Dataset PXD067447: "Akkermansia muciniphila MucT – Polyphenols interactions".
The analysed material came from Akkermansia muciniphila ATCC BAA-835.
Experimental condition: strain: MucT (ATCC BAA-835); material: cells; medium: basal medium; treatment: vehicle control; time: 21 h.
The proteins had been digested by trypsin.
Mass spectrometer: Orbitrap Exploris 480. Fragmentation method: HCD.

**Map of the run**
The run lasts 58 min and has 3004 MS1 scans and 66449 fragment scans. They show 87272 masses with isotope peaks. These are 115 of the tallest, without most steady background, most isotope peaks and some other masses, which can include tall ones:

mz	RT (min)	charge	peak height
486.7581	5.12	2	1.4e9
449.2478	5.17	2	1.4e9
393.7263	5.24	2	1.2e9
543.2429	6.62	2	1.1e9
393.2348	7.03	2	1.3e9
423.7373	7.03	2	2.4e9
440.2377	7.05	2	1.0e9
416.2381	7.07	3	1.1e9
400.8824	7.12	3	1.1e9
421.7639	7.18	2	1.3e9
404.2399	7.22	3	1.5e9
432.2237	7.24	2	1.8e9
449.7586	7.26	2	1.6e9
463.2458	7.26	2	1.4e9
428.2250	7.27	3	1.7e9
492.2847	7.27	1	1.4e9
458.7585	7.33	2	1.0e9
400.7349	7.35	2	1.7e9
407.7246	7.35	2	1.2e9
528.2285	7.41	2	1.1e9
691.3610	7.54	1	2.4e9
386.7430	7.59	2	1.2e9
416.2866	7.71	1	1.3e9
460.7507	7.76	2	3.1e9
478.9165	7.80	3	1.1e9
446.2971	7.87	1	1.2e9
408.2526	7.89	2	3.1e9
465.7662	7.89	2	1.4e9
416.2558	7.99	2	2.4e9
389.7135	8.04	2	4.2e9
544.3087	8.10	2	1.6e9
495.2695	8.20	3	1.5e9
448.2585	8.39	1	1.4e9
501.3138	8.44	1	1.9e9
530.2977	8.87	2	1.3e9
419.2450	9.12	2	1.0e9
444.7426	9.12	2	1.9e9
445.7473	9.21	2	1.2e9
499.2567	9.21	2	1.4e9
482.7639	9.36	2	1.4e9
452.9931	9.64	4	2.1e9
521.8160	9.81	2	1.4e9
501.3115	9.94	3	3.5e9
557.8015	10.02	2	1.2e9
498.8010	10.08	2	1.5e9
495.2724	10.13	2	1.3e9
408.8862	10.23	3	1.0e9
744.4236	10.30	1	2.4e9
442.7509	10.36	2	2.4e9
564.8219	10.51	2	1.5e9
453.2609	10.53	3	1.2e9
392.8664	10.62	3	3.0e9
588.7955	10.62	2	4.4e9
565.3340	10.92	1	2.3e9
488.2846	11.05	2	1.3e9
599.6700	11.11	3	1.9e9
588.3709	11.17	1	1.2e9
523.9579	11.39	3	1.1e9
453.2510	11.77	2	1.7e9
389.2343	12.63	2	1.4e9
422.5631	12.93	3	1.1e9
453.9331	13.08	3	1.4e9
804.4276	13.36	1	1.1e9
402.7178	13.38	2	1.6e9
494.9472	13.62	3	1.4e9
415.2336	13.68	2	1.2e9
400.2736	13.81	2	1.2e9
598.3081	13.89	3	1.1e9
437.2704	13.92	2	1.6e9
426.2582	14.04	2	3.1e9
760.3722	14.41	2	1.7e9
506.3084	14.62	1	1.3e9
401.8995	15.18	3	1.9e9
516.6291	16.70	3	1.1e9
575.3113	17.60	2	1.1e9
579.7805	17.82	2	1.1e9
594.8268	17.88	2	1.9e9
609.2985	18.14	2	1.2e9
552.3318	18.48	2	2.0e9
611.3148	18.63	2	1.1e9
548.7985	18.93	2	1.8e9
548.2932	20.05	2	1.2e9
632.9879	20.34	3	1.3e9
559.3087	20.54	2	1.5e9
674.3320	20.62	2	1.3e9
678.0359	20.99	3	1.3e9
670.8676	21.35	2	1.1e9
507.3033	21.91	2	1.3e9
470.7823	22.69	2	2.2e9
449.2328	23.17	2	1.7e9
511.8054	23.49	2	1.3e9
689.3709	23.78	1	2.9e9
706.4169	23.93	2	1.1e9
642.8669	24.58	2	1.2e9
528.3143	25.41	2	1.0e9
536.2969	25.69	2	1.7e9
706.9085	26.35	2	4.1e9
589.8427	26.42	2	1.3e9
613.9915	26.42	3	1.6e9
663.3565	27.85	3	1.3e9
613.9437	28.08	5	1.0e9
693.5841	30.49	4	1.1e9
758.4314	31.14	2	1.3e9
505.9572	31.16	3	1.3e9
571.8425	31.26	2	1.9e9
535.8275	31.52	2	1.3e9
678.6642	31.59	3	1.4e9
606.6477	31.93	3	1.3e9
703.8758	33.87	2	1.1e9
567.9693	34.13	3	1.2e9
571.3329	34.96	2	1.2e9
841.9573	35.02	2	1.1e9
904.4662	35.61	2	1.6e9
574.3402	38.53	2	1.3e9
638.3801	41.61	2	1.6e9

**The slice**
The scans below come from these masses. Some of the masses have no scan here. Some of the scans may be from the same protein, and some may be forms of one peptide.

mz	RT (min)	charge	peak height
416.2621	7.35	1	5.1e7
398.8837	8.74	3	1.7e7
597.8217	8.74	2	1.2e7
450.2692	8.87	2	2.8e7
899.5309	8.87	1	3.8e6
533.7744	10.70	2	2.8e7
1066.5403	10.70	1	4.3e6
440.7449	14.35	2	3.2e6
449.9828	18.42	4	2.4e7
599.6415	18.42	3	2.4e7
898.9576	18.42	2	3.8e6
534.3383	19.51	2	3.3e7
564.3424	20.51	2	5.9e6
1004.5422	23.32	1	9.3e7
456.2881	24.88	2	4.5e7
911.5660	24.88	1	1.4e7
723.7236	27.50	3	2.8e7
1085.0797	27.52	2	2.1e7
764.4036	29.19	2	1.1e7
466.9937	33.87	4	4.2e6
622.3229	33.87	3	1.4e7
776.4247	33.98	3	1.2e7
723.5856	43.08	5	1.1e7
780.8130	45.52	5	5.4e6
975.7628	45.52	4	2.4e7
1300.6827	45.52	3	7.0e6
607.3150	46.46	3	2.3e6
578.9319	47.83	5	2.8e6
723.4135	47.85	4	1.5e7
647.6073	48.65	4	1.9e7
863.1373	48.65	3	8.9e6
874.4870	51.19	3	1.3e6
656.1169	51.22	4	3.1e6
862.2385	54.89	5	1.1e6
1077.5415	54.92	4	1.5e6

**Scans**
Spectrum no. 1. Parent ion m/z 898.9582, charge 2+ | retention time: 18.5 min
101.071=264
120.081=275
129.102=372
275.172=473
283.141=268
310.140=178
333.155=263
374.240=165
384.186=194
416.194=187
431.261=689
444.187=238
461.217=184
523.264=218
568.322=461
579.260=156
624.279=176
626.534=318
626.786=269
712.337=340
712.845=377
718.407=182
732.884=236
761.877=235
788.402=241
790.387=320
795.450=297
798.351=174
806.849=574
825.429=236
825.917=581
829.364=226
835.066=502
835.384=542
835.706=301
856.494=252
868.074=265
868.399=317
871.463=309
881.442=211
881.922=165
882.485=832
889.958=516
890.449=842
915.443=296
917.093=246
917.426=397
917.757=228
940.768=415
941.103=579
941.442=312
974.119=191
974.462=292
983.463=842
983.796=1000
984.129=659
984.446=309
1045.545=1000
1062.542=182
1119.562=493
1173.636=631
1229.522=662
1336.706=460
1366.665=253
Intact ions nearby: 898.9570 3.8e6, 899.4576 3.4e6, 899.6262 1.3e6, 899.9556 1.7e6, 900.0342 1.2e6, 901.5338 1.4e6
Sequence: FGQGAYKYSGGLHGVGAK
Assignment confidence: 99%
Protein: DNA gyrase subunit B (gyrB, B2URM5)
Peak assignments: 1045.545 is y11, 890.449 is precursor-NH3²⁺, 882.485 is y10, 431.261 is y5, 1173.636 is y12, 825.917 is b17²⁺, 889.958 is precursor-H2O²⁺, 275.172 is y3, 568.322 is y6, 1336.706 is y13, 712.845 is b14²⁺ 13C, 129.102 is y1-H2O, 712.337 is b14²⁺, 790.387 is b16²⁺, 984.446 is b9-H2O, 795.450 is y9, 915.443 is b8, 120.081 is imm. F, 101.071 is imm. Q, 333.155 is b3, 1366.665 is b13, 788.402 is y16-NH3²⁺, 444.187 is b5-NH3, 825.429 is y17²⁺, 732.884 is y15²⁺, 761.877 is b15²⁺, 461.217 is b5, 624.279 is b6, 374.240 is y4

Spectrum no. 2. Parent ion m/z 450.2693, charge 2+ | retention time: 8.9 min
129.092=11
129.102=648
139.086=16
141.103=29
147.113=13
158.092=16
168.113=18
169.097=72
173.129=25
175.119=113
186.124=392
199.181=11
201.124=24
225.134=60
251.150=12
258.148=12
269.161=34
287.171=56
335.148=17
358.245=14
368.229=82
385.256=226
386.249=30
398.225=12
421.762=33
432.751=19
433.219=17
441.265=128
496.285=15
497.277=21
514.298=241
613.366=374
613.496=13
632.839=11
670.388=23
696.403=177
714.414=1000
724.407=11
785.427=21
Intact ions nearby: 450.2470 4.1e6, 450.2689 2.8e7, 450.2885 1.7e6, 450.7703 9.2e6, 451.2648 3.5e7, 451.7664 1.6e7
Sequence: GKTVEPLR
Assignment confidence: 99%
Protein: DNA gyrase subunit B (gyrB, B2URM5)
Peak assignments: 714.414 is y6, 186.124 is b2, 613.366 is y5, 514.298 is y4, 385.256 is y3, 696.403 is y6-H2O, 441.265 is precursor-H2O²⁺, 175.119 is y1, 368.229 is b4-H2O, 169.097 is b2-NH3, 287.171 is b3, 269.161 is b3-H2O, 421.762 is y7²⁺, 173.129 is internal-TV-CO, 201.124 is internal-TV, 168.113 is b2-H2O, 158.092 is y1-NH3, 496.285 is y4-H2O, 258.148 is b5²⁺

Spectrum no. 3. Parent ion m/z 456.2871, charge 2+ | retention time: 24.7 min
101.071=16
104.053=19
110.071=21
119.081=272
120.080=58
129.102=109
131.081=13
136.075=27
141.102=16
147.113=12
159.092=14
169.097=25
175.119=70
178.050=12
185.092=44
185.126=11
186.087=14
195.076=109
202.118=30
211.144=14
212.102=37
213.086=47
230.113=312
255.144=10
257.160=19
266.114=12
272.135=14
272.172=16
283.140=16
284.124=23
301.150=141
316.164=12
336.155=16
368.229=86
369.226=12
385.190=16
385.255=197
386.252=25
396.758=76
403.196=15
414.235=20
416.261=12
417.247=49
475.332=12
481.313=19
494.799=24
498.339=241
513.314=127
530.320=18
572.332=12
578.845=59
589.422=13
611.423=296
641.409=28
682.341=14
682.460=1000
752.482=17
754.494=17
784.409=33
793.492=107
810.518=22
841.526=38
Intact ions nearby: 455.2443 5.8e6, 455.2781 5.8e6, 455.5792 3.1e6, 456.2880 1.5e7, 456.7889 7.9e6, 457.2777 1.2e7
Sequence: TQAILPLR
Assignment confidence: 99%
Protein: DNA gyrase subunit B (gyrB, B2URM5)
Peak assignments: 682.460 is y6, 230.113 is b2, 611.423 is y5, 498.339 is y4, 385.255 is y3, 301.150 is b3, 793.492 is y7-NH3, 368.229 is y3-NH3, 175.119 is y1, 213.086 is b2-NH3, 212.102 is b2-H2O, 202.118 is a2, 284.124 is b3-NH3, 810.518 is y7, 414.235 is b4, 481.313 is y4-NH3, 101.071 is imm. Q, 283.140 is b3-H2O, 211.144 is internal-LP

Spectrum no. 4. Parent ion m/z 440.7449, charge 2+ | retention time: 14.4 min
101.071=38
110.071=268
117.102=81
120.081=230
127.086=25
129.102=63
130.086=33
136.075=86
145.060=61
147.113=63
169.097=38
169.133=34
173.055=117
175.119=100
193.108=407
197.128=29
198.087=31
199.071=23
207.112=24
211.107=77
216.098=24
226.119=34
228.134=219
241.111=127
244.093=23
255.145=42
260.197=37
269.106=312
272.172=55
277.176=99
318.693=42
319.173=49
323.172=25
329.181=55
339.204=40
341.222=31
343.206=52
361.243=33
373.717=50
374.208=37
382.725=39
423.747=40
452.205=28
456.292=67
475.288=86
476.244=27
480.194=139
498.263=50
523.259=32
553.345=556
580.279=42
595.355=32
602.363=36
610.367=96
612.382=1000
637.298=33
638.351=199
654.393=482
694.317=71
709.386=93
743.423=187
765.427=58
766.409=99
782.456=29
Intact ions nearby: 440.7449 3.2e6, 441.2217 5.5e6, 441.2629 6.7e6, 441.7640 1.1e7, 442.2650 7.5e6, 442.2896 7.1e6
Sequence: HMPQLVR
Assignment confidence: 90%
Protein: DNA gyrase subunit B (gyrB, B2URM5)
Peak assignments: 612.382 is y5, 269.106 is b2, 110.071 is imm. H, 743.423 is y6, 241.111 is a2, 175.119 is y1, 339.204 is internal-PQL, 101.071 is imm. Q, 595.355 is y5-NH3
Probable second peptide in the scan: VQTPLAPR (2+), giving 228.134 is b2, 272.172 is y2, 329.181 is b3, 343.206 is y3, 456.292 is y4, 553.345 is y5, 654.393 is y6, 782.456 is y7

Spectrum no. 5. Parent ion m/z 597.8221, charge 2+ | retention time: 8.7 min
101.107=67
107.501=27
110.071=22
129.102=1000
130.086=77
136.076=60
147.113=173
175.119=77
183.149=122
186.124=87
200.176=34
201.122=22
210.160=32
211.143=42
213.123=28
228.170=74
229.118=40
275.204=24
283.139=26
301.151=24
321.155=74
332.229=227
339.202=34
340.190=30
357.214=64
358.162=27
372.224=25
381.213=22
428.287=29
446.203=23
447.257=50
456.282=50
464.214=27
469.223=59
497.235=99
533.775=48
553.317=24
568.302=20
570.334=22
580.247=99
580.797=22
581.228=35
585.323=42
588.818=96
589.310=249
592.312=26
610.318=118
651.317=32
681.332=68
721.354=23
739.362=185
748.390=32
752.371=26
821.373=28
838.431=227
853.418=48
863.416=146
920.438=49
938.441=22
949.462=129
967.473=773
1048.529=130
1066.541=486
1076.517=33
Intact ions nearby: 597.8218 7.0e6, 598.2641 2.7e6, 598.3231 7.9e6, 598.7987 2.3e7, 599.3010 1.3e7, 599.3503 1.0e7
Sequence: KVEVEYDGKK
Assignment confidence: 99%
Protein: DNA gyrase subunit B (gyrB, B2URM5)
Peak assignments: 129.102 is y1-H2O, 967.473 is y8, 1066.541 is y9, 589.310 is precursor-NH3²⁺, 838.431 is y7, 332.229 is y3, 739.362 is y6, 147.113 is y1, 863.416 is b7, 1048.529 is b9, 949.462 is y8-H2O, 610.318 is y5, 588.818 is precursor-H2O²⁺, 186.124 is internal-GK, 130.086 is y1-NH3, 228.170 is b2, 101.107 is a1, 357.214 is b3, 136.076 is imm. Y, 456.282 is b4, 447.257 is y4, 920.438 is b8, 533.775 is y9²⁺, 585.323 is b5, 211.143 is b2-NH3, 229.118 is internal-VE, 200.176 is a2, 339.202 is b3-H2O, 210.160 is b2-H2O, 748.390 is b6, 340.190 is b3-NH3, 428.287 is a4, 464.214 is internal-YDGK, 358.162 is internal-EVE, 592.312 is y5-H2O, 301.151 is internal-DGK, 275.204 is y2, 721.354 is y6-H2O, 201.122 is internal-VE-CO, 568.302 is b5-NH3

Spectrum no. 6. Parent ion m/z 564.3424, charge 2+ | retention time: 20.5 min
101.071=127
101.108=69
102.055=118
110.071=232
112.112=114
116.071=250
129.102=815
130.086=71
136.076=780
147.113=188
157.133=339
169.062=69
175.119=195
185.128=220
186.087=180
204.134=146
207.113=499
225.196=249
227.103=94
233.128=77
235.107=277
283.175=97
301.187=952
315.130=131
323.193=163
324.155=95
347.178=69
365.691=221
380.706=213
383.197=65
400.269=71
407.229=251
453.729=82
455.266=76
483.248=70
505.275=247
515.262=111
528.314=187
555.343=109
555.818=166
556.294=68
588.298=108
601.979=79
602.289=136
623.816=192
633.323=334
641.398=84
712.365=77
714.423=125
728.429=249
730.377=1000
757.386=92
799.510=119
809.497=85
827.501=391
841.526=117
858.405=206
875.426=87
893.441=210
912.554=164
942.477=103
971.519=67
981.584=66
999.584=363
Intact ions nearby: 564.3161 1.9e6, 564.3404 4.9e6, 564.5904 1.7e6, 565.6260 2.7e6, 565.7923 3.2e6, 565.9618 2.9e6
Sequence: KSALSIGGLPGK
Assignment confidence: 99%
Protein: DNA gyrase subunit B (gyrB, B2URM5)
Peak assignments: 301.187 is y3, 129.102 is y1-H2O, 827.501 is b9, 999.584 is y11, 728.429 is y8, 147.113 is y1, 528.314 is y6, 912.554 is y10, 204.134 is y2, 714.423 is b8, 799.510 is a9, 555.343 is precursor-H2O²⁺, 283.175 is y3-H2O, 809.497 is b9-H2O, 641.398 is y7, 130.086 is y1-NH3, 101.108 is a1, 981.584 is b11
Probable second peptide in the scan: AYYPPEPYK (2+), giving 235.107 is b2, 407.229 is y3, 633.323 is y5, 730.377 is y6, 893.441 is y7

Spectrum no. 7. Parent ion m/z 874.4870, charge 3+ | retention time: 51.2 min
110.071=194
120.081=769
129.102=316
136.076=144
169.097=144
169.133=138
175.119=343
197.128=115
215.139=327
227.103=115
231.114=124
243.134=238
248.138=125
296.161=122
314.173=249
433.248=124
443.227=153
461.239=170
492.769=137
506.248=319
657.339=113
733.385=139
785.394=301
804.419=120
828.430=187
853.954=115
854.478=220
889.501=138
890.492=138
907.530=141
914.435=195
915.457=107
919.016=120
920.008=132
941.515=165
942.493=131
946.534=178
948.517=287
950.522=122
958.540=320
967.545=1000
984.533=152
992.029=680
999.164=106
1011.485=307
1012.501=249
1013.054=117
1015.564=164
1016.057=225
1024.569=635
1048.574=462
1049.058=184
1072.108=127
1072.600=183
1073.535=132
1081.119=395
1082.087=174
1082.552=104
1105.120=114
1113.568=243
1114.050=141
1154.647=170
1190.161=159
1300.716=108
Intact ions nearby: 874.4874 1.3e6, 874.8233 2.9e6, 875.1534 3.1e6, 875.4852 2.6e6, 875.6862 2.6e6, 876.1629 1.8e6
Sequence: ELAFLNPGLVIELIDEREAPARR
Assignment confidence: 90%
Protein: DNA gyrase subunit B (gyrB, B2URM5)
Peak assignments: 967.545 is y17²⁺, 120.081 is imm. F, 1024.569 is y18²⁺, 1081.119 is y19²⁺, 175.119 is y1, 215.139 is a2, 958.540 is y17-H2O²⁺, 314.173 is b3, 243.134 is b2, 1016.057 is y18-NH3²⁺, 1072.600 is y19-NH3²⁺, 1154.647 is y20²⁺, 461.239 is b4, 1015.564 is y18-H2O²⁺, 1190.161 is y21²⁺, 443.227 is b4-H2O, 984.533 is y8, 169.097 is internal-AP, 492.769 is y8²⁺, 1072.108 is y19-H2O²⁺, 296.161 is b3-H2O, 919.016 is y16²⁺

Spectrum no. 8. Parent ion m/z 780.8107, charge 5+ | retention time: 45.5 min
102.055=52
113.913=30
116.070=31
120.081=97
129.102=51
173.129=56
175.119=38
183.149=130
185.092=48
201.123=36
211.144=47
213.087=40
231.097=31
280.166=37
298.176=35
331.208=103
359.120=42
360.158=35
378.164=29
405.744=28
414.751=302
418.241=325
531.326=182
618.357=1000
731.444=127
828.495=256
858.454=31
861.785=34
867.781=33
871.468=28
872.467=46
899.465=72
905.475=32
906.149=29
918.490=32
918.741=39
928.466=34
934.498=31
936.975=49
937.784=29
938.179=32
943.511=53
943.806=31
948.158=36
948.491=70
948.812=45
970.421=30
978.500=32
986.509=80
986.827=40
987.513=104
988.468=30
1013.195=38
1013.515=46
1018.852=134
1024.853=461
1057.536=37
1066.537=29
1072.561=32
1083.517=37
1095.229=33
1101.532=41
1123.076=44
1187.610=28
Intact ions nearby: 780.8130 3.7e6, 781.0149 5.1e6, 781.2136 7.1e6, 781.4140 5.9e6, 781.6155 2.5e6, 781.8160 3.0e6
Sequence: ETFFYKDGIVEFVRQLGTNKEVINEDPISISGVR
Assignment confidence: 90%
Protein: DNA gyrase subunit B (gyrB, B2URM5)
Peak assignments: 618.357 is y6, 1024.853 is b26³⁺, 418.241 is y4, 414.751 is y8²⁺, 828.495 is y8, 531.326 is y5, 183.149 is internal-PI-CO, 731.444 is y7, 331.208 is y3, 120.081 is imm. F, 986.509 is b25³⁺, 173.129 is internal-IS-CO, 943.511 is y9, 102.055 is a1, 211.144 is internal-PI, 1123.076 is b19²⁺, 359.120 is internal-NED, 1101.532 is b9, 213.087 is b2-H2O, 175.119 is y1, 1083.517 is b9-H2O, 1057.536 is b18-NH3²⁺, 280.166 is internal-PIS-H2O, 201.123 is internal-IS, 360.158 is b3-H2O, 298.176 is internal-PIS, 867.781 is b22³⁺, 978.500 is b16-NH3²⁺, 905.475 is b23³⁺, 1072.561 is y10, 231.097 is b2, 970.421 is b8-H2O, 378.164 is b3, 405.744 is y8-H2O²⁺

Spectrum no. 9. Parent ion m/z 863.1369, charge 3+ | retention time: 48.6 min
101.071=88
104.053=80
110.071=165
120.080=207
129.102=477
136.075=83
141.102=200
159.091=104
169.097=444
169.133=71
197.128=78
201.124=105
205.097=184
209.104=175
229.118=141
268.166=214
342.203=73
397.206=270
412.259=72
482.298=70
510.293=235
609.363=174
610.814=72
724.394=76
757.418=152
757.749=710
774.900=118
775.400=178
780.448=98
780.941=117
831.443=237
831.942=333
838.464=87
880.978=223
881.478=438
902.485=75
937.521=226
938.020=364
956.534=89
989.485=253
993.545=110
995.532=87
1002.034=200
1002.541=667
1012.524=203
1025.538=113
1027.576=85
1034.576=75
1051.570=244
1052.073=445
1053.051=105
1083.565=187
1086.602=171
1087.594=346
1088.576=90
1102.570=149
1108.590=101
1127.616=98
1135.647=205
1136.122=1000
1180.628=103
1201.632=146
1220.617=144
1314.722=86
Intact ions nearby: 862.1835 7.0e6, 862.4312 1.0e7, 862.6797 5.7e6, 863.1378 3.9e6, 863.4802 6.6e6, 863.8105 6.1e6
Sequence: FGIPAVELVLTNLHAGGKFGQGAYK
Assignment confidence: 90%
Protein: DNA gyrase subunit B (gyrB, B2URM5)
Peak assignments: 129.102 is y1-H2O, 1052.073 is y20²⁺ 13C, 881.478 is y17²⁺ 13C, 938.020 is y18²⁺ 13C, 831.942 is y16²⁺ 13C, 397.206 is internal-PAVE, 1051.570 is y20²⁺, 831.443 is y16²⁺, 510.293 is internal-PAVEL, 937.521 is y18²⁺, 880.978 is y17²⁺, 268.166 is internal-GIP, 120.080 is imm. F, 1012.524 is y10, 1002.034 is y19²⁺, 1083.565 is y11, 205.097 is b2, 775.400 is y15²⁺ 13C, 609.363 is internal-PAVELV, 110.071 is imm. H, 757.418 is y22³⁺, 1220.617 is y12, 774.900 is y15²⁺, 101.071 is imm. Q, 136.075 is imm. Y, 342.203 is internal-VEL, 610.814 is y12²⁺

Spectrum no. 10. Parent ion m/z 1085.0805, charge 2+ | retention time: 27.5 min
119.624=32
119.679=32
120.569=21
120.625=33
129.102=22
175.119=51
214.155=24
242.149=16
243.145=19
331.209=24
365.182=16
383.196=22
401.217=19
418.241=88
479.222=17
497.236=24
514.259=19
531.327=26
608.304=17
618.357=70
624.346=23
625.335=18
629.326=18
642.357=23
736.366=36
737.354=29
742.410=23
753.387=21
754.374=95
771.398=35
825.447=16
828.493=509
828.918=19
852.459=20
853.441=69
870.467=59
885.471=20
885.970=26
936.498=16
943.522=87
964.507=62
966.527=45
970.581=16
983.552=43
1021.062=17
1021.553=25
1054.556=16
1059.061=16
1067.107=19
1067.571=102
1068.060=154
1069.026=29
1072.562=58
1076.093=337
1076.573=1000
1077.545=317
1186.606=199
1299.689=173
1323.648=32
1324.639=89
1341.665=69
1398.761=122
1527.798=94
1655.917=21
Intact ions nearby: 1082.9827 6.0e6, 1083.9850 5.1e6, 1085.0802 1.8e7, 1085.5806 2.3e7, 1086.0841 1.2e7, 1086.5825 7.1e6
Compared with scan 8, the neutral mass is about 1730.87 Da lighter. Recurring here: scan 8's y1, y3, y4, y5, y6, y8, y9 and y10.
Sequence: QLGTNKEVINEDPISISGVR
Assignment confidence: 99%
Protein: DNA gyrase subunit B (gyrB, B2URM5)
Peak assignments: 1076.573 is precursor-NH3²⁺, 828.493 is y8, 1186.606 is y11, 1299.689 is y12, 1398.761 is y13, 754.374 is b7-NH3, 1527.798 is y14, 1324.639 is b12-NH3, 418.241 is y4, 943.522 is y9, 618.357 is y6, 853.441 is b8-NH3, 1341.665 is b12, 964.507 is y18²⁺, 870.467 is b8, 1072.562 is y10, 175.119 is y1, 966.527 is b9-NH3, 983.552 is b9, 771.398 is b7, 1323.648 is b12-H2O, 885.970 is y16²⁺ 13C, 531.327 is y5, 497.236 is b5-NH3, 214.155 is a2, 331.209 is y3, 642.357 is b6, 624.346 is b6-H2O, 383.196 is b4-NH3, 753.387 is b7-H2O, 885.471 is y16²⁺, 852.459 is b8-H2O, 514.259 is b5, 401.217 is y4-NH3, 243.145 is internal-NK, 625.335 is b6-NH3, 1054.556 is y10-H2O, 242.149 is b2

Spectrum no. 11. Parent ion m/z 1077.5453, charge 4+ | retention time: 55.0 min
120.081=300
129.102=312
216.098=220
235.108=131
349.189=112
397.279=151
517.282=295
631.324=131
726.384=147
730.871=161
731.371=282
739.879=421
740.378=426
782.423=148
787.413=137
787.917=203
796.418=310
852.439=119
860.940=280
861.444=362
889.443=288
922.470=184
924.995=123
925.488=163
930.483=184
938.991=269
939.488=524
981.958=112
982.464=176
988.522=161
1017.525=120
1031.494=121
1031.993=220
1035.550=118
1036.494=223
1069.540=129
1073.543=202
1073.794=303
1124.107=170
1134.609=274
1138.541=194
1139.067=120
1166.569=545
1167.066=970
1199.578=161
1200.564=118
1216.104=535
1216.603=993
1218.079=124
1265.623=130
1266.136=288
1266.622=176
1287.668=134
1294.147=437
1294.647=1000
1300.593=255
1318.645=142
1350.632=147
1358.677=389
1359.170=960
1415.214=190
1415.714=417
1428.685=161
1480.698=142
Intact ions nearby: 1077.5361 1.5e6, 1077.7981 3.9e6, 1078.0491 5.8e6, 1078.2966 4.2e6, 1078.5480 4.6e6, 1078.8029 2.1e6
Sequence: FSSQTKDKLVNTEIEGVVGNVVYEEIKTYFEENPAMAK
Assignment confidence: 90%
Protein: DNA gyrase subunit B (gyrB, B2URM5)
Peak assignments: 1294.647 is y23²⁺ 13C, 1216.603 is y21²⁺ 13C, 1167.066 is y20²⁺ 13C, 1359.170 is y24²⁺ 13C, 1166.569 is y20²⁺, 1216.104 is y21²⁺, 939.488 is b17²⁺ 13C, 1294.147 is y23²⁺, 740.378 is b13²⁺ 13C, 739.879 is b13²⁺, 1415.714 is y25²⁺ 13C, 1358.677 is y24²⁺, 861.444 is b15²⁺ 13C, 129.102 is y1-H2O, 796.418 is b14²⁺, 120.081 is imm. F, 517.282 is y5, 889.443 is b16²⁺, 731.371 is b13-NH3²⁺, 860.940 is b15²⁺, 1134.609 is b10, 938.991 is b17²⁺, 1300.593 is y11, 1036.494 is y9, 1031.993 is y17²⁺ 13C, 216.098 is internal-SQ, 787.917 is b14-NH3²⁺, 1415.214 is y25²⁺, 930.483 is b17-NH3²⁺, 922.470 is b8, 982.464 is y16²⁺ 13C, 988.522 is b18²⁺, 1428.685 is y12, 730.871 is b13-H2O²⁺, 782.423 is b22³⁺, 787.413 is b14-H2O²⁺, 235.108 is b2, 631.324 is y6, 1265.623 is y22²⁺, 1031.494 is y17²⁺, 1017.525 is b9-H2O, 852.439 is b15-NH3²⁺, 1035.550 is b9, 349.189 is y3, 981.958 is y16²⁺

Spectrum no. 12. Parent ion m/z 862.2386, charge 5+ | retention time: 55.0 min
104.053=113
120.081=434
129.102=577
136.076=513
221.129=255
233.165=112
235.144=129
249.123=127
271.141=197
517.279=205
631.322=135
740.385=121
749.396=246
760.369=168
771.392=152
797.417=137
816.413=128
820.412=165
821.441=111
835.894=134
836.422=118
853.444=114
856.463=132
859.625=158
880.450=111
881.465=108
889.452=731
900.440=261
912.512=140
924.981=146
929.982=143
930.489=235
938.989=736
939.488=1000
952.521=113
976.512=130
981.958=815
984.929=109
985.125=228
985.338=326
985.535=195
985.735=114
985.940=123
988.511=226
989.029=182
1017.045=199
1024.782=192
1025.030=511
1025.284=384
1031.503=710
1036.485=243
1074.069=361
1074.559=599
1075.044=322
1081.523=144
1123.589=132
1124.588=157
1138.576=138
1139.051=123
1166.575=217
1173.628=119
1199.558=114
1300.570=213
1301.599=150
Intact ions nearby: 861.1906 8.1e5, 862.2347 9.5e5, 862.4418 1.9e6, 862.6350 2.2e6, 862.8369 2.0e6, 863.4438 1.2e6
The same neutral mass as scan 11, in a different charge state and at about the same time. Recurring here: that scan's b18²⁺, y5, y6, y9, y11, y16²⁺, y17²⁺ and y20²⁺.
Sequence: FSSQTKDKLVNTEIEGVVGNVVYEEIKTYFEENPAMAK
Assignment confidence: 90%
Protein: DNA gyrase subunit B (gyrB, B2URM5)
Peak assignments: 939.488 is b17²⁺ 13C, 981.958 is y16²⁺, 938.989 is b17²⁺, 889.452 is b16²⁺, 1031.503 is y17²⁺, 129.102 is y1-H2O, 136.076 is imm. Y, 120.081 is imm. F, 1074.069 is b20²⁺, 900.440 is y15²⁺, 749.396 is b21³⁺, 1036.485 is y9, 930.489 is b17-NH3²⁺, 988.511 is b18²⁺, 1166.575 is y20²⁺, 1300.570 is y11, 517.279 is y5, 1017.045 is b19²⁺, 271.141 is internal-VGN, 760.369 is y7, 771.392 is y13²⁺, 929.982 is b17-H2O²⁺, 631.322 is y6, 835.894 is y14²⁺, 1123.589 is b21²⁺, 1199.558 is y10, 104.053 is imm. M, 880.450 is b16-H2O²⁺

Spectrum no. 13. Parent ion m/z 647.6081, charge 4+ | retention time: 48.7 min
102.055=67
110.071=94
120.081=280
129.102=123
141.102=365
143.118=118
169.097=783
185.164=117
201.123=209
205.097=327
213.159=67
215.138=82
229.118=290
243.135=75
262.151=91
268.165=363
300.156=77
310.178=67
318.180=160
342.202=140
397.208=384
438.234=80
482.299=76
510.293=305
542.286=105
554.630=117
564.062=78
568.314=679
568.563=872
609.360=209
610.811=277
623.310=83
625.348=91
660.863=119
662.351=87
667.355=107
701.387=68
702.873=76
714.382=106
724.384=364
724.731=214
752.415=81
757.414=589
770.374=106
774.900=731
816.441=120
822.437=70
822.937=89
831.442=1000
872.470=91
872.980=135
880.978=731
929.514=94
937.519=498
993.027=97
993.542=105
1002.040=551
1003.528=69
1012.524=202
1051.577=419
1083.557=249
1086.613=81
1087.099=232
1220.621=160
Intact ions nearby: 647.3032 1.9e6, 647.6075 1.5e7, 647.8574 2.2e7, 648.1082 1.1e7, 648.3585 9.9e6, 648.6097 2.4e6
The same neutral mass as scan 9, in a different charge state and at about the same time. Shared peaks include scan 9's y12²⁺, y15²⁺, y16²⁺, y17²⁺, y18²⁺, y19²⁺, y20²⁺ and y22³⁺.
Sequence: FGIPAVELVLTNLHAGGKFGQGAYK
Assignment confidence: 99%
Protein: DNA gyrase subunit B (gyrB, B2URM5)
Peak assignments: 831.442 is y16²⁺, 568.563 is y22⁴⁺ 13C, 169.097 is internal-PA, 774.900 is y15²⁺, 880.978 is y17²⁺, 568.314 is y22⁴⁺, 757.414 is y22³⁺, 1002.040 is y19²⁺, 937.519 is y18²⁺, 1051.577 is y20²⁺, 397.208 is internal-PAVE, 141.102 is internal-PA-CO, 724.384 is y14²⁺, 268.165 is internal-GIP, 205.097 is b2, 510.293 is internal-PAVEL, 229.118 is internal-VE, 120.081 is imm. F, 610.811 is y12²⁺, 1083.557 is y11, 1087.099 is y21²⁺, 609.360 is internal-PAVELV, 201.123 is internal-VE-CO, 1012.524 is y10, 318.180 is b3, 1220.621 is y12, 342.202 is internal-VEL, 129.102 is y1-H2O, 554.630 is y16³⁺, 185.164 is internal-LV-CO, 667.355 is y13²⁺, 770.374 is y7, 714.382 is b7, 542.286 is y11²⁺, 993.542 is y19-NH3²⁺, 993.027 is y19-H2O²⁺, 110.071 is imm. H, 625.348 is y18³⁺, 872.470 is y17-NH3²⁺, 822.937 is y16-NH3²⁺, 623.310 is y6, 215.138 is internal-LT, 438.234 is y4, 300.156 is internal-AVE, 243.135 is internal-EL, 822.437 is y16-H2O²⁺, 701.387 is y20³⁺, 310.178 is y2, 102.055 is imm. E, 213.159 is internal-LV

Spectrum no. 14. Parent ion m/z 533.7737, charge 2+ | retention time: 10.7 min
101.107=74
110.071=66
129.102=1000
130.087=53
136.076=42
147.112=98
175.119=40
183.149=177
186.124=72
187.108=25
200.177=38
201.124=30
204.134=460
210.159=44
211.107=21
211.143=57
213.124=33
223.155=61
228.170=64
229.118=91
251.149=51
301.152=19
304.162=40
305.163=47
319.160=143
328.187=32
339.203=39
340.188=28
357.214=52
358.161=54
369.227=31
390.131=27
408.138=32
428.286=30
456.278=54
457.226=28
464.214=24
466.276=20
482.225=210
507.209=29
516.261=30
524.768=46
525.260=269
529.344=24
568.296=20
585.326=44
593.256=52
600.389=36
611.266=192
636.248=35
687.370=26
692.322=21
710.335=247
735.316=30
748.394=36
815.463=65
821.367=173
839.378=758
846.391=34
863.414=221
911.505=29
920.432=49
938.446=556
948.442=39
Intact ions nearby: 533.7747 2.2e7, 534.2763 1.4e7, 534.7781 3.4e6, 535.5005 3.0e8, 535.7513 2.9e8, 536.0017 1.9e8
Against scan 5, the neutral mass is about 128.10 Da lighter. Shared peaks include scan 5's b2, b3, b4, b5, b6, b7, b8 and y1. Shifted by that mass: scan 5's y3 to 204.134 (y2 here), y4 to 319.160 (y3 here), y5 to 482.225 (y4 here), y6 to 611.266 (y5 here), y7 to 710.335 (y6 here).
Sequence: KVEVEYDGK
Assignment confidence: 99%
Protein: DNA gyrase subunit B (gyrB, B2URM5)
Peak assignments: 129.102 is y1-H2O, 839.378 is y7, 938.446 is y8, 204.134 is y2, 525.260 is precursor-NH3²⁺, 710.335 is y6, 863.414 is b7, 482.225 is y4, 611.266 is y5, 821.367 is y7-H2O, 319.160 is y3, 147.112 is y1, 229.118 is internal-VE, 101.107 is a1, 186.124 is y2-H2O, 228.170 is b2, 211.143 is b2-NH3, 456.278 is b4, 358.161 is internal-EVE, 130.087 is y1-NH3, 593.256 is y5-H2O, 357.214 is b3, 920.432 is b8, 524.768 is precursor-H2O²⁺, 210.159 is b2-H2O, 585.326 is b5, 136.076 is imm. Y, 339.203 is b3-H2O, 200.177 is a2, 748.394 is b6, 846.391 is b7-NH3, 328.187 is internal-VEV, 408.138 is internal-EYD, 201.124 is internal-VE-CO, 428.286 is a4, 507.209 is internal-VEYD, 457.226 is internal-VEVE, 340.188 is b3-NH3, 390.131 is internal-EYD-H2O, 187.108 is y2-NH3, 464.214 is y4-H2O, 211.107 is internal-VE-H2O, 692.322 is y6-H2O, 568.296 is b5-NH3, 301.152 is y3-H2O

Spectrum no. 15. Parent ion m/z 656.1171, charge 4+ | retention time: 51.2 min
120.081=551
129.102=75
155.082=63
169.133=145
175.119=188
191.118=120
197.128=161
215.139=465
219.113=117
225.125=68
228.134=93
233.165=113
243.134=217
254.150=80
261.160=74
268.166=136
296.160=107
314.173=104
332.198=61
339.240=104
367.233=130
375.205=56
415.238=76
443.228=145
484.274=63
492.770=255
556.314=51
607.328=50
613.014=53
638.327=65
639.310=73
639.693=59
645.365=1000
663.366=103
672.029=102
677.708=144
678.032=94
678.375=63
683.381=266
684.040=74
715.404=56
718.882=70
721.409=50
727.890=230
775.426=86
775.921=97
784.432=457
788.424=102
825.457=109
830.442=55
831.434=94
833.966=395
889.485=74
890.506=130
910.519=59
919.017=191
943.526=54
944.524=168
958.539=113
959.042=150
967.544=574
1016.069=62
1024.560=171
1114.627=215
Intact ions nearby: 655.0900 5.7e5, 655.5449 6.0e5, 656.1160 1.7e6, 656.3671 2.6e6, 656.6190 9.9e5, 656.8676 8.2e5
The same neutral mass as scan 7, in a different charge state and at about the same time. Recurring here: scan 7's b2, b3, y1, y8²⁺, y16²⁺, y17²⁺ and y18²⁺.
Sequence: ELAFLNPGLVIELIDEREAPARR
Assignment confidence: 99%
Protein: DNA gyrase subunit B (gyrB, B2URM5)
Peak assignments: 645.365 is y17³⁺, 967.544 is y17²⁺, 120.081 is imm. F, 215.139 is a2, 784.432 is y13²⁺, 833.966 is y14²⁺, 683.381 is y18³⁺, 492.770 is y8²⁺, 727.890 is y12²⁺, 243.134 is b2, 919.017 is y16²⁺, 175.119 is y1, 1024.560 is y18²⁺, 959.042 is y17-H2O²⁺ 13C, 443.228 is b4-H2O, 268.166 is internal-PGL, 367.233 is internal-PGLV, 890.506 is y15²⁺, 191.118 is internal-AF-CO, 219.113 is internal-AF, 958.539 is y17-H2O²⁺, 233.165 is internal-FL-CO, 825.457 is y14-NH3²⁺, 296.160 is b3-H2O, 314.173 is b3, 663.366 is y11²⁺, 775.921 is y13-NH3²⁺, 228.134 is internal-LN, 775.426 is y13-H2O²⁺, 261.160 is internal-FL, 718.882 is y12-H2O²⁺, 225.125 is b2-H2O, 155.082 is internal-PG, 332.198 is internal-LAF, 375.205 is internal-FLN, 613.014 is y16³⁺, 556.314 is y14³⁺

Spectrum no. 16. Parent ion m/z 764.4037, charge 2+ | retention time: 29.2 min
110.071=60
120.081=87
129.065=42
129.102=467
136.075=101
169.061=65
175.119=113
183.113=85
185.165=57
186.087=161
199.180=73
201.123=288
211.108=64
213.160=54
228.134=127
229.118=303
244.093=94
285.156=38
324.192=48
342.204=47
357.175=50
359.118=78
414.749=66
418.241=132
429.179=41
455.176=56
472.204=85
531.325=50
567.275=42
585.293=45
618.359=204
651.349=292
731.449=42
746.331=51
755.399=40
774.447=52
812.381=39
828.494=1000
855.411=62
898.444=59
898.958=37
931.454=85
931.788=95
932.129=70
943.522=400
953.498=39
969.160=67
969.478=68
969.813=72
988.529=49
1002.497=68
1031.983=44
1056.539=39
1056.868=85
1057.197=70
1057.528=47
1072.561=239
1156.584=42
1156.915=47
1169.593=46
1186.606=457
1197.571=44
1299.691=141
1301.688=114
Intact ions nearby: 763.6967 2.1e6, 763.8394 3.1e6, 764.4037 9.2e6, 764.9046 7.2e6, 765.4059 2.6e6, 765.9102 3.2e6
Against scan 10, this peptide measures about 641.35 Da lighter. The peaks in common include that scan's y4, y5, y6, y8, y9, y10, y11 and y12. Moved by the same mass: that scan's b8 to 229.118 (b2 here), b9 to 342.204 (b3 here).
Sequence: EVINEDPISISGVR
Assignment confidence: 99%
Protein: DNA gyrase subunit B (gyrB, B2URM5)
Peak assignments: 828.494 is y8, 1186.606 is y11, 943.522 is y9, 229.118 is b2, 201.123 is a2, 1072.561 is y10, 618.359 is y6, 1299.691 is y12, 418.241 is y4, 228.134 is internal-IN, 175.119 is y1, 244.093 is internal-NE, 472.204 is internal-INED, 359.118 is internal-NED, 414.749 is y8²⁺, 211.108 is b2-H2O, 185.165 is internal-VI-CO, 213.160 is internal-VI, 531.325 is y5, 357.175 is internal-INE, 324.192 is b3-H2O, 342.204 is b3, 585.293 is b5, 567.275 is b5-H2O, 755.399 is precursor-H2O²⁺

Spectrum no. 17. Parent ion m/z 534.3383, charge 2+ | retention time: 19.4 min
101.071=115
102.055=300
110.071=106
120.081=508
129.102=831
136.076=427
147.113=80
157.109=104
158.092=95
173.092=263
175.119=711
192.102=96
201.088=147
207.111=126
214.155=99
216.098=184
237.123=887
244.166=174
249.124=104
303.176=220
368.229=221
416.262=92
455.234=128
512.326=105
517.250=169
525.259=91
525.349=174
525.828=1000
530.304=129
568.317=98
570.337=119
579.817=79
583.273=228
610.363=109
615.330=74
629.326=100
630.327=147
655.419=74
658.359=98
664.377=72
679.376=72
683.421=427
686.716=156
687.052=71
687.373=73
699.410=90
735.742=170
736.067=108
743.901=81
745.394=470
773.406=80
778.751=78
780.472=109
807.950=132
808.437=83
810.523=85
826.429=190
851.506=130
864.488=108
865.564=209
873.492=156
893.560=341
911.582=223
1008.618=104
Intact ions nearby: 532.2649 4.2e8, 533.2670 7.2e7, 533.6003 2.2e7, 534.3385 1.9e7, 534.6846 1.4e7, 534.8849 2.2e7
Compared with scan 3, the neutral mass is about 156.10 Da heavier. Shared peaks include scan 3's y1 and y7. Moved by the same mass: that scan's b4 to 570.337 (b5 here).
Sequence: RTQAILPLR
Assignment confidence: 99%
Protein: DNA gyrase subunit B (gyrB, B2URM5)
Peak assignments: 525.828 is precursor-NH3²⁺, 175.119 is y1, 683.421 is b6, 893.560 is b8, 368.229 is y3-NH3, 865.564 is a8, 570.337 is b5, 101.071 is imm. Q, 780.472 is b7, 157.109 is y1-H2O, 158.092 is y1-NH3, 810.523 is y7

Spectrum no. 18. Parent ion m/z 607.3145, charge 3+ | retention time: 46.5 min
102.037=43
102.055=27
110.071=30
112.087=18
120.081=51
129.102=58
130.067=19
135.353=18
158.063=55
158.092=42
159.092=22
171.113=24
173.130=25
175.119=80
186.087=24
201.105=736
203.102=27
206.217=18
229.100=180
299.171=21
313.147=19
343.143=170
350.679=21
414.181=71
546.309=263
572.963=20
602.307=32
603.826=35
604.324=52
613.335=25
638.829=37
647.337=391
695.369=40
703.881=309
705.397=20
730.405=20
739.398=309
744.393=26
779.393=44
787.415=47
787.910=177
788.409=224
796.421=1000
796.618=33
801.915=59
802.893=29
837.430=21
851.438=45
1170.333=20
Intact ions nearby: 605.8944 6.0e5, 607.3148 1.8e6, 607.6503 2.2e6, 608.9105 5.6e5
Sequence: [Delta:H(2)C(2)]-CVNALSDWFKAEVRR
Assignment confidence: 85%
Protein: DNA gyrase subunit B (gyrB, B2URM5)
Peak assignments: 796.421 is y13²⁺, 201.105 is a2, 647.337 is y10²⁺, 703.881 is y11²⁺, 739.398 is y12²⁺, 546.309 is y8²⁺, 788.409 is y13-NH3²⁺ 13C, 229.100 is b2, 787.910 is y13-NH3²⁺, 343.143 is b3, 175.119 is y1, 414.181 is b4, 604.324 is y9²⁺ 13C, 120.081 is imm. F, 787.415 is y13-H2O²⁺, 102.037 is a1, 158.092 is y1-NH3, 695.369 is y11-NH3²⁺, 638.829 is y10-NH3²⁺, 603.826 is y9²⁺, 102.055 is imm. E, 186.087 is internal-NA, 159.092 is imm. W, 299.171 is internal-NAL, 112.087 is imm. R-NH3

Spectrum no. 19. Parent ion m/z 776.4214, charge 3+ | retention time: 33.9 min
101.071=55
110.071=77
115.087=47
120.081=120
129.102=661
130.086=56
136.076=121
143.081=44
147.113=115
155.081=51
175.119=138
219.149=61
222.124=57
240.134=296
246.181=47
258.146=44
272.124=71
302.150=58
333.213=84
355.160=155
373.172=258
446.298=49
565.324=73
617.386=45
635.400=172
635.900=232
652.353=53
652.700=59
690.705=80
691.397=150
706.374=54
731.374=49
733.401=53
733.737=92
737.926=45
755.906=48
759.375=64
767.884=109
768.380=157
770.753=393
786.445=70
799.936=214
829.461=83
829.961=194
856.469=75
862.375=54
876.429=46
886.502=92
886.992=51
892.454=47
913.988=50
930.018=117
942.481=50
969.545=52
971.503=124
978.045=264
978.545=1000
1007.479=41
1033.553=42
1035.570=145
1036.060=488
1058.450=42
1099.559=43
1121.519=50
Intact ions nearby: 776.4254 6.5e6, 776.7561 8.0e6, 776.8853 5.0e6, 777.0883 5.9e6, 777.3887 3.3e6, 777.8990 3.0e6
Sequence: EKDPSLSGEDVREGLVAVISVK
Assignment confidence: 90%
Protein: DNA gyrase subunit B (gyrB, B2URM5)
Peak assignments: 129.102 is y1-H2O, 770.753 is precursor-NH3³⁺, 240.134 is b2-H2O, 978.045 is y19²⁺, 373.172 is b3, 635.900 is y12²⁺ 13C, 635.400 is y12²⁺, 355.160 is b3-H2O, 147.113 is y1, 733.737 is y21³⁺ 13C, 333.213 is y3, 829.461 is y16²⁺, 690.705 is y20³⁺, 130.086 is y1-NH3, 733.401 is y21³⁺, 446.298 is y4, 246.181 is y2, 258.146 is b2

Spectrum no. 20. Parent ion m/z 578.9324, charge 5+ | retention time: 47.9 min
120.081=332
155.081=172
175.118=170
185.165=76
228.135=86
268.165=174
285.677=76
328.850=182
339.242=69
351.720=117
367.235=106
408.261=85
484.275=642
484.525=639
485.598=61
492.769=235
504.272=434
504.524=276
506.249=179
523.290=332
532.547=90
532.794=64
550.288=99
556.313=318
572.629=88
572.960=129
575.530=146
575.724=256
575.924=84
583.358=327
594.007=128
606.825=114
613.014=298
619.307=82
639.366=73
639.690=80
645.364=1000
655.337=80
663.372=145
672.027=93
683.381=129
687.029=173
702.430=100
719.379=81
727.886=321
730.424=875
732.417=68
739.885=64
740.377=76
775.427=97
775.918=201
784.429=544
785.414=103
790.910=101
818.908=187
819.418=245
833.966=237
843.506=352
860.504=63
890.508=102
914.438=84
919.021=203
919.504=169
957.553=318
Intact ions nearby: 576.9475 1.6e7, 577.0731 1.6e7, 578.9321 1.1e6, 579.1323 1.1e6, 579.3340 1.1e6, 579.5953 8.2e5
Relative to scan 15, the neutral mass is about 269.19 Da heavier. The peaks in common include scan 15's y12²⁺, y13²⁺, y14²⁺, y15²⁺, y16²⁺, y16³⁺, y17³⁺ and y18³⁺. Shifted by that mass: that scan's b3 to 583.358 (b5 here).
Sequence: LRELAFLNPGLVIELIDEREAPARR
Assignment confidence: 99%
Protein: DNA gyrase subunit B (gyrB, B2URM5)
Peak assignments: 645.364 is y17³⁺, 730.424 is b6, 784.429 is y13²⁺, 843.506 is b7, 120.081 is imm. F, 523.290 is y13³⁺, 583.358 is b5, 727.886 is y12²⁺, 556.313 is b10²⁺, 957.553 is b8, 613.014 is y16³⁺, 833.966 is y14²⁺, 492.769 is y8²⁺, 919.021 is y16²⁺, 775.918 is y13-NH3²⁺, 328.850 is y8³⁺, 268.165 is internal-PGL, 155.081 is internal-PG, 175.118 is y1, 575.530 is precursor-NH3⁵⁺, 663.372 is y11²⁺, 683.381 is y18³⁺, 594.007 is y15³⁺, 606.825 is y10²⁺, 367.235 is internal-PGLV, 890.508 is y15²⁺, 702.430 is a6, 550.288 is y9²⁺, 775.427 is y13-H2O²⁺, 228.135 is internal-LN, 719.379 is y12-NH3²⁺, 285.677 is y5²⁺, 485.598 is y12³⁺

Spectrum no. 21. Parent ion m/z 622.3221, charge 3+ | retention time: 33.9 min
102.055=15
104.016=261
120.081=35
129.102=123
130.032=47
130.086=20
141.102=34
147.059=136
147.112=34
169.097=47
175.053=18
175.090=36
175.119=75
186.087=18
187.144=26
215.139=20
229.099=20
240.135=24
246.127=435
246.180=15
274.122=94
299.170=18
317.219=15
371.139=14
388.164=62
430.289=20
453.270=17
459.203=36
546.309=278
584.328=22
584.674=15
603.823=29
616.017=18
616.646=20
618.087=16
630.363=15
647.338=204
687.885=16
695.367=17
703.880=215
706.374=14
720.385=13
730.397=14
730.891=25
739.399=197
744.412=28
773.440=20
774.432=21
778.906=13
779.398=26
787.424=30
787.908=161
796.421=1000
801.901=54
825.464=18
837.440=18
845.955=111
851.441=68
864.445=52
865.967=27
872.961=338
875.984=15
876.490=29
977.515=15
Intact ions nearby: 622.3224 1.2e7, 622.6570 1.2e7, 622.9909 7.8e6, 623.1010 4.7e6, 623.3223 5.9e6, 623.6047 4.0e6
Against scan 18, this peptide measures about 45.02 Da heavier. The peaks in common include scan 18's y1, y8²⁺, y9²⁺, y10²⁺, y11²⁺, y12²⁺ and y13²⁺. Moved by the same mass: scan 18's b2 to 274.122, b3 to 388.164, b4 to 459.203.
Sequence: C[Propionamide]VNALSDWFKAEVRR
Assignment confidence: 90%
Protein: DNA gyrase subunit B (gyrB, B2URM5)
Peak assignments: 796.421 is y13²⁺, 246.127 is a2, 546.309 is y8²⁺, 703.880 is y11²⁺, 647.338 is y10²⁺, 739.399 is y12²⁺, 787.908 is y13-NH3²⁺, 147.059 is a1, 845.955 is y14²⁺, 274.122 is b2, 175.119 is y1, 388.164 is b3, 459.203 is b4, 120.081 is imm. F, 603.823 is y9²⁺, 730.891 is y12-NH3²⁺, 430.289 is y3, 616.646 is precursor-NH3³⁺, 186.087 is internal-NA, 299.170 is internal-NAL, 837.440 is y14-NH3²⁺, 453.270 is y7²⁺, 695.367 is y11-NH3²⁺, 102.055 is imm. E, 630.363 is y5, 371.139 is b3-NH3, 730.397 is y12-H2O²⁺

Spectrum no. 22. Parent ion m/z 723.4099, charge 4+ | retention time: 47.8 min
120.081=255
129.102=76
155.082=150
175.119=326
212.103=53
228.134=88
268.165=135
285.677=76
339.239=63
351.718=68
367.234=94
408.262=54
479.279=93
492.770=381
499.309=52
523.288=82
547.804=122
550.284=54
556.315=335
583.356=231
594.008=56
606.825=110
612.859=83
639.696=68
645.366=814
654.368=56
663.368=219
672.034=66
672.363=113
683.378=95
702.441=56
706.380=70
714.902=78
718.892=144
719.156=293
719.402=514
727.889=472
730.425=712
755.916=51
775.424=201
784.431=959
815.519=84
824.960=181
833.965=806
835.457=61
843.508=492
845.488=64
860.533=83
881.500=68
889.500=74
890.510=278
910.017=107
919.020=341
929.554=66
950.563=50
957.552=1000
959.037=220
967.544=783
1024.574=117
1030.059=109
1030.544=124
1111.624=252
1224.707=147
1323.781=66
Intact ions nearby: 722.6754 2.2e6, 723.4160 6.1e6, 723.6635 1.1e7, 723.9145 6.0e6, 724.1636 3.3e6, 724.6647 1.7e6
Same neutral mass as scan 20, at another charge and at about the same time. The peaks in common include that scan's y13²⁺, y13³⁺, y14²⁺, y15²⁺, y15³⁺, y16²⁺, y17³⁺ and y18³⁺.
Sequence: LRELAFLNPGLVIELIDEREAPARR
Assignment confidence: 99%
Protein: DNA gyrase subunit B (gyrB, B2URM5)
Peak assignments: 957.552 is b8, 784.431 is y13²⁺, 645.366 is y17³⁺, 833.965 is y14²⁺, 967.544 is y17²⁺, 730.425 is b6, 719.402 is precursor-NH3⁴⁺ 13C, 843.508 is b7, 727.889 is y12²⁺, 492.770 is y8²⁺, 919.020 is y16²⁺, 556.315 is b10²⁺, 175.119 is y1, 719.156 is precursor-NH3⁴⁺, 890.510 is y15²⁺, 120.081 is imm. F, 1111.624 is b10, 583.356 is b5, 959.037 is y17-NH3²⁺, 663.368 is y11²⁺, 775.424 is y13-H2O²⁺, 824.960 is y14-H2O²⁺, 155.082 is internal-PG, 1224.707 is b11, 268.165 is internal-PGL, 547.804 is b10-NH3²⁺, 1024.574 is y18²⁺, 606.825 is y10²⁺, 910.017 is y16-H2O²⁺, 683.378 is y18³⁺, 367.234 is internal-PGLV, 479.279 is b8²⁺, 228.134 is internal-LN, 815.519 is a7, 612.859 is b11²⁺, 523.288 is y13³⁺, 285.677 is y5²⁺, 881.500 is y15-H2O²⁺, 929.554 is a8, 1323.781 is b12, 594.008 is y15³⁺, 654.368 is y11-H2O²⁺, 550.284 is y9²⁺, 212.103 is internal-NP, 499.309 is y4

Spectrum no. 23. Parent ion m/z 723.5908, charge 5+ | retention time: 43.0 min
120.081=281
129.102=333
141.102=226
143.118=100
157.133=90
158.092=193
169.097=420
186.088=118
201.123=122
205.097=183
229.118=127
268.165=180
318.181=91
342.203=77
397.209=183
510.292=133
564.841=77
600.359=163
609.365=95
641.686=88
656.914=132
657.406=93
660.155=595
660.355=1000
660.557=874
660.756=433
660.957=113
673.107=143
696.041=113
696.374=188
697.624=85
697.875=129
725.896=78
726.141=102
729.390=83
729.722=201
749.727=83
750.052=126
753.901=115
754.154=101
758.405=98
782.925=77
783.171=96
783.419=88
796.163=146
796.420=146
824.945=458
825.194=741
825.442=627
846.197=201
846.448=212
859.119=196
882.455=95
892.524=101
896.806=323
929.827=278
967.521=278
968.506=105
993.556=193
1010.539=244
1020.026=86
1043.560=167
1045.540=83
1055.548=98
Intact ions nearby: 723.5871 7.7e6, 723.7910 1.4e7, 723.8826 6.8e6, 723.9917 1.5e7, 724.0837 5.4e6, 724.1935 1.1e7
Relative to scan 13, this peptide measures about 1026.51 Da heavier. Recurring here: that scan's b2 and b3. Shifted by that mass, divided by the ion's charge: that scan's y11²⁺ to 1055.548 (y22²⁺ here), y16³⁺ to 896.806 (y27³⁺ here), y18³⁺ to 967.521 (y29³⁺ here), y20³⁺ to 1043.560 (y31³⁺ here).
Sequence: FGIPAVELVLTNLHAGGKFGQGAYKYSGGLHGVGAK
Assignment confidence: 90%
Protein: DNA gyrase subunit B (gyrB, B2URM5)
Peak assignments: 660.355 is y33⁵⁺ 13C, 660.557 is y33⁵⁺ 13C2, 660.155 is y33⁵⁺, 660.756 is y33⁵⁺ 13C3, 129.102 is y1-H2O, 896.806 is y27³⁺, 120.081 is imm. F, 967.521 is y29³⁺, 929.827 is y28³⁺, 1010.539 is y30³⁺, 859.119 is y26³⁺, 696.374 is b7-H2O, 205.097 is b2, 397.209 is internal-PAVE, 268.165 is internal-GIP, 1043.560 is y31³⁺, 510.292 is internal-PAVEL, 201.123 is y2-NH3, 186.088 is internal-AGG, 1055.548 is y22²⁺, 609.365 is internal-PAVELV, 318.181 is b3, 1020.026 is y21²⁺, 749.727 is y23³⁺, 1045.540 is y11, 342.203 is internal-VEL

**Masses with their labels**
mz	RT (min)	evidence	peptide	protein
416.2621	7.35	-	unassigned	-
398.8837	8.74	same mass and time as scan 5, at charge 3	KVEVEYDGKK	gyrB
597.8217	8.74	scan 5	KVEVEYDGKK	gyrB
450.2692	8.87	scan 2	GKTVEPLR	gyrB
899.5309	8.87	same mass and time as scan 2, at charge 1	GKTVEPLR	gyrB
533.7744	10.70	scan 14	KVEVEYDGK	gyrB
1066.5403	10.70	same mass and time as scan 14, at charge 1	KVEVEYDGK	gyrB
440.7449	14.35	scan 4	HMPQLVR	gyrB
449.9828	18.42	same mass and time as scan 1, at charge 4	FGQGAYKYSGGLHGVGAK	gyrB
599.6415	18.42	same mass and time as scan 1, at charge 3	FGQGAYKYSGGLHGVGAK	gyrB
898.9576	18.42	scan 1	FGQGAYKYSGGLHGVGAK	gyrB
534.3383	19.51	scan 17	RTQAILPLR	gyrB
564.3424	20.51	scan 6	KSALSIGGLPGK	gyrB
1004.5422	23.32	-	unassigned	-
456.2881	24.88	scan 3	TQAILPLR	gyrB
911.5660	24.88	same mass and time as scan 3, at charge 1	TQAILPLR	gyrB
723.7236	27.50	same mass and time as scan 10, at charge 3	QLGTNKEVINEDPISISGVR	gyrB
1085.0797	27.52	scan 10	QLGTNKEVINEDPISISGVR	gyrB
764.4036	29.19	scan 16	EVINEDPISISGVR	gyrB
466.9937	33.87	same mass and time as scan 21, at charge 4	C[Propionamide]VNALSDWFKAEVRR	gyrB
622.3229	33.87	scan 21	C[Propionamide]VNALSDWFKAEVRR	gyrB
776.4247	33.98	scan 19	EKDPSLSGEDVREGLVAVISVK	gyrB
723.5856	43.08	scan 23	FGIPAVELVLTNLHAGGKFGQGAYKYSGGLHGVGAK	gyrB
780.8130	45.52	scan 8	ETFFYKDGIVEFVRQLGTNKEVINEDPISISGVR	gyrB
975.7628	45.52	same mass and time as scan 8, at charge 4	ETFFYKDGIVEFVRQLGTNKEVINEDPISISGVR	gyrB
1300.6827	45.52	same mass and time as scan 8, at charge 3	ETFFYKDGIVEFVRQLGTNKEVINEDPISISGVR	gyrB
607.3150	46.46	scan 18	[Delta:H(2)C(2)]-CVNALSDWFKAEVRR	gyrB
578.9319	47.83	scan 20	LRELAFLNPGLVIELIDEREAPARR	gyrB
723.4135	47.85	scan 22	LRELAFLNPGLVIELIDEREAPARR	gyrB
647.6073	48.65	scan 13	FGIPAVELVLTNLHAGGKFGQGAYK	gyrB
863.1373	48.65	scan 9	FGIPAVELVLTNLHAGGKFGQGAYK	gyrB
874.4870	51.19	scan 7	ELAFLNPGLVIELIDEREAPARR	gyrB
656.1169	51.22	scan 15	ELAFLNPGLVIELIDEREAPARR	gyrB
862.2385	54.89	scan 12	FSSQTKDKLVNTEIEGVVGNVVYEEIKTYFEENPAMAK	gyrB
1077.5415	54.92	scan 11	FSSQTKDKLVNTEIEGVVGNVVYEEIKTYFEENPAMAK	gyrB

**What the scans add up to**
- Scans 1, 2, 3, 4, 5, 6, 7, 8, 9, 10, 11, 12, 13, 14, 15, 16, 17, 18, 19, 20, 21, 22 and 23: 18 peptides of DNA gyrase subunit B (gyrB, B2URM5). These scans cover residues 101-151, 163-170, 208-276, 336-357, 363-400, 425-436, 469-477 and 551-557 of its 852 residues.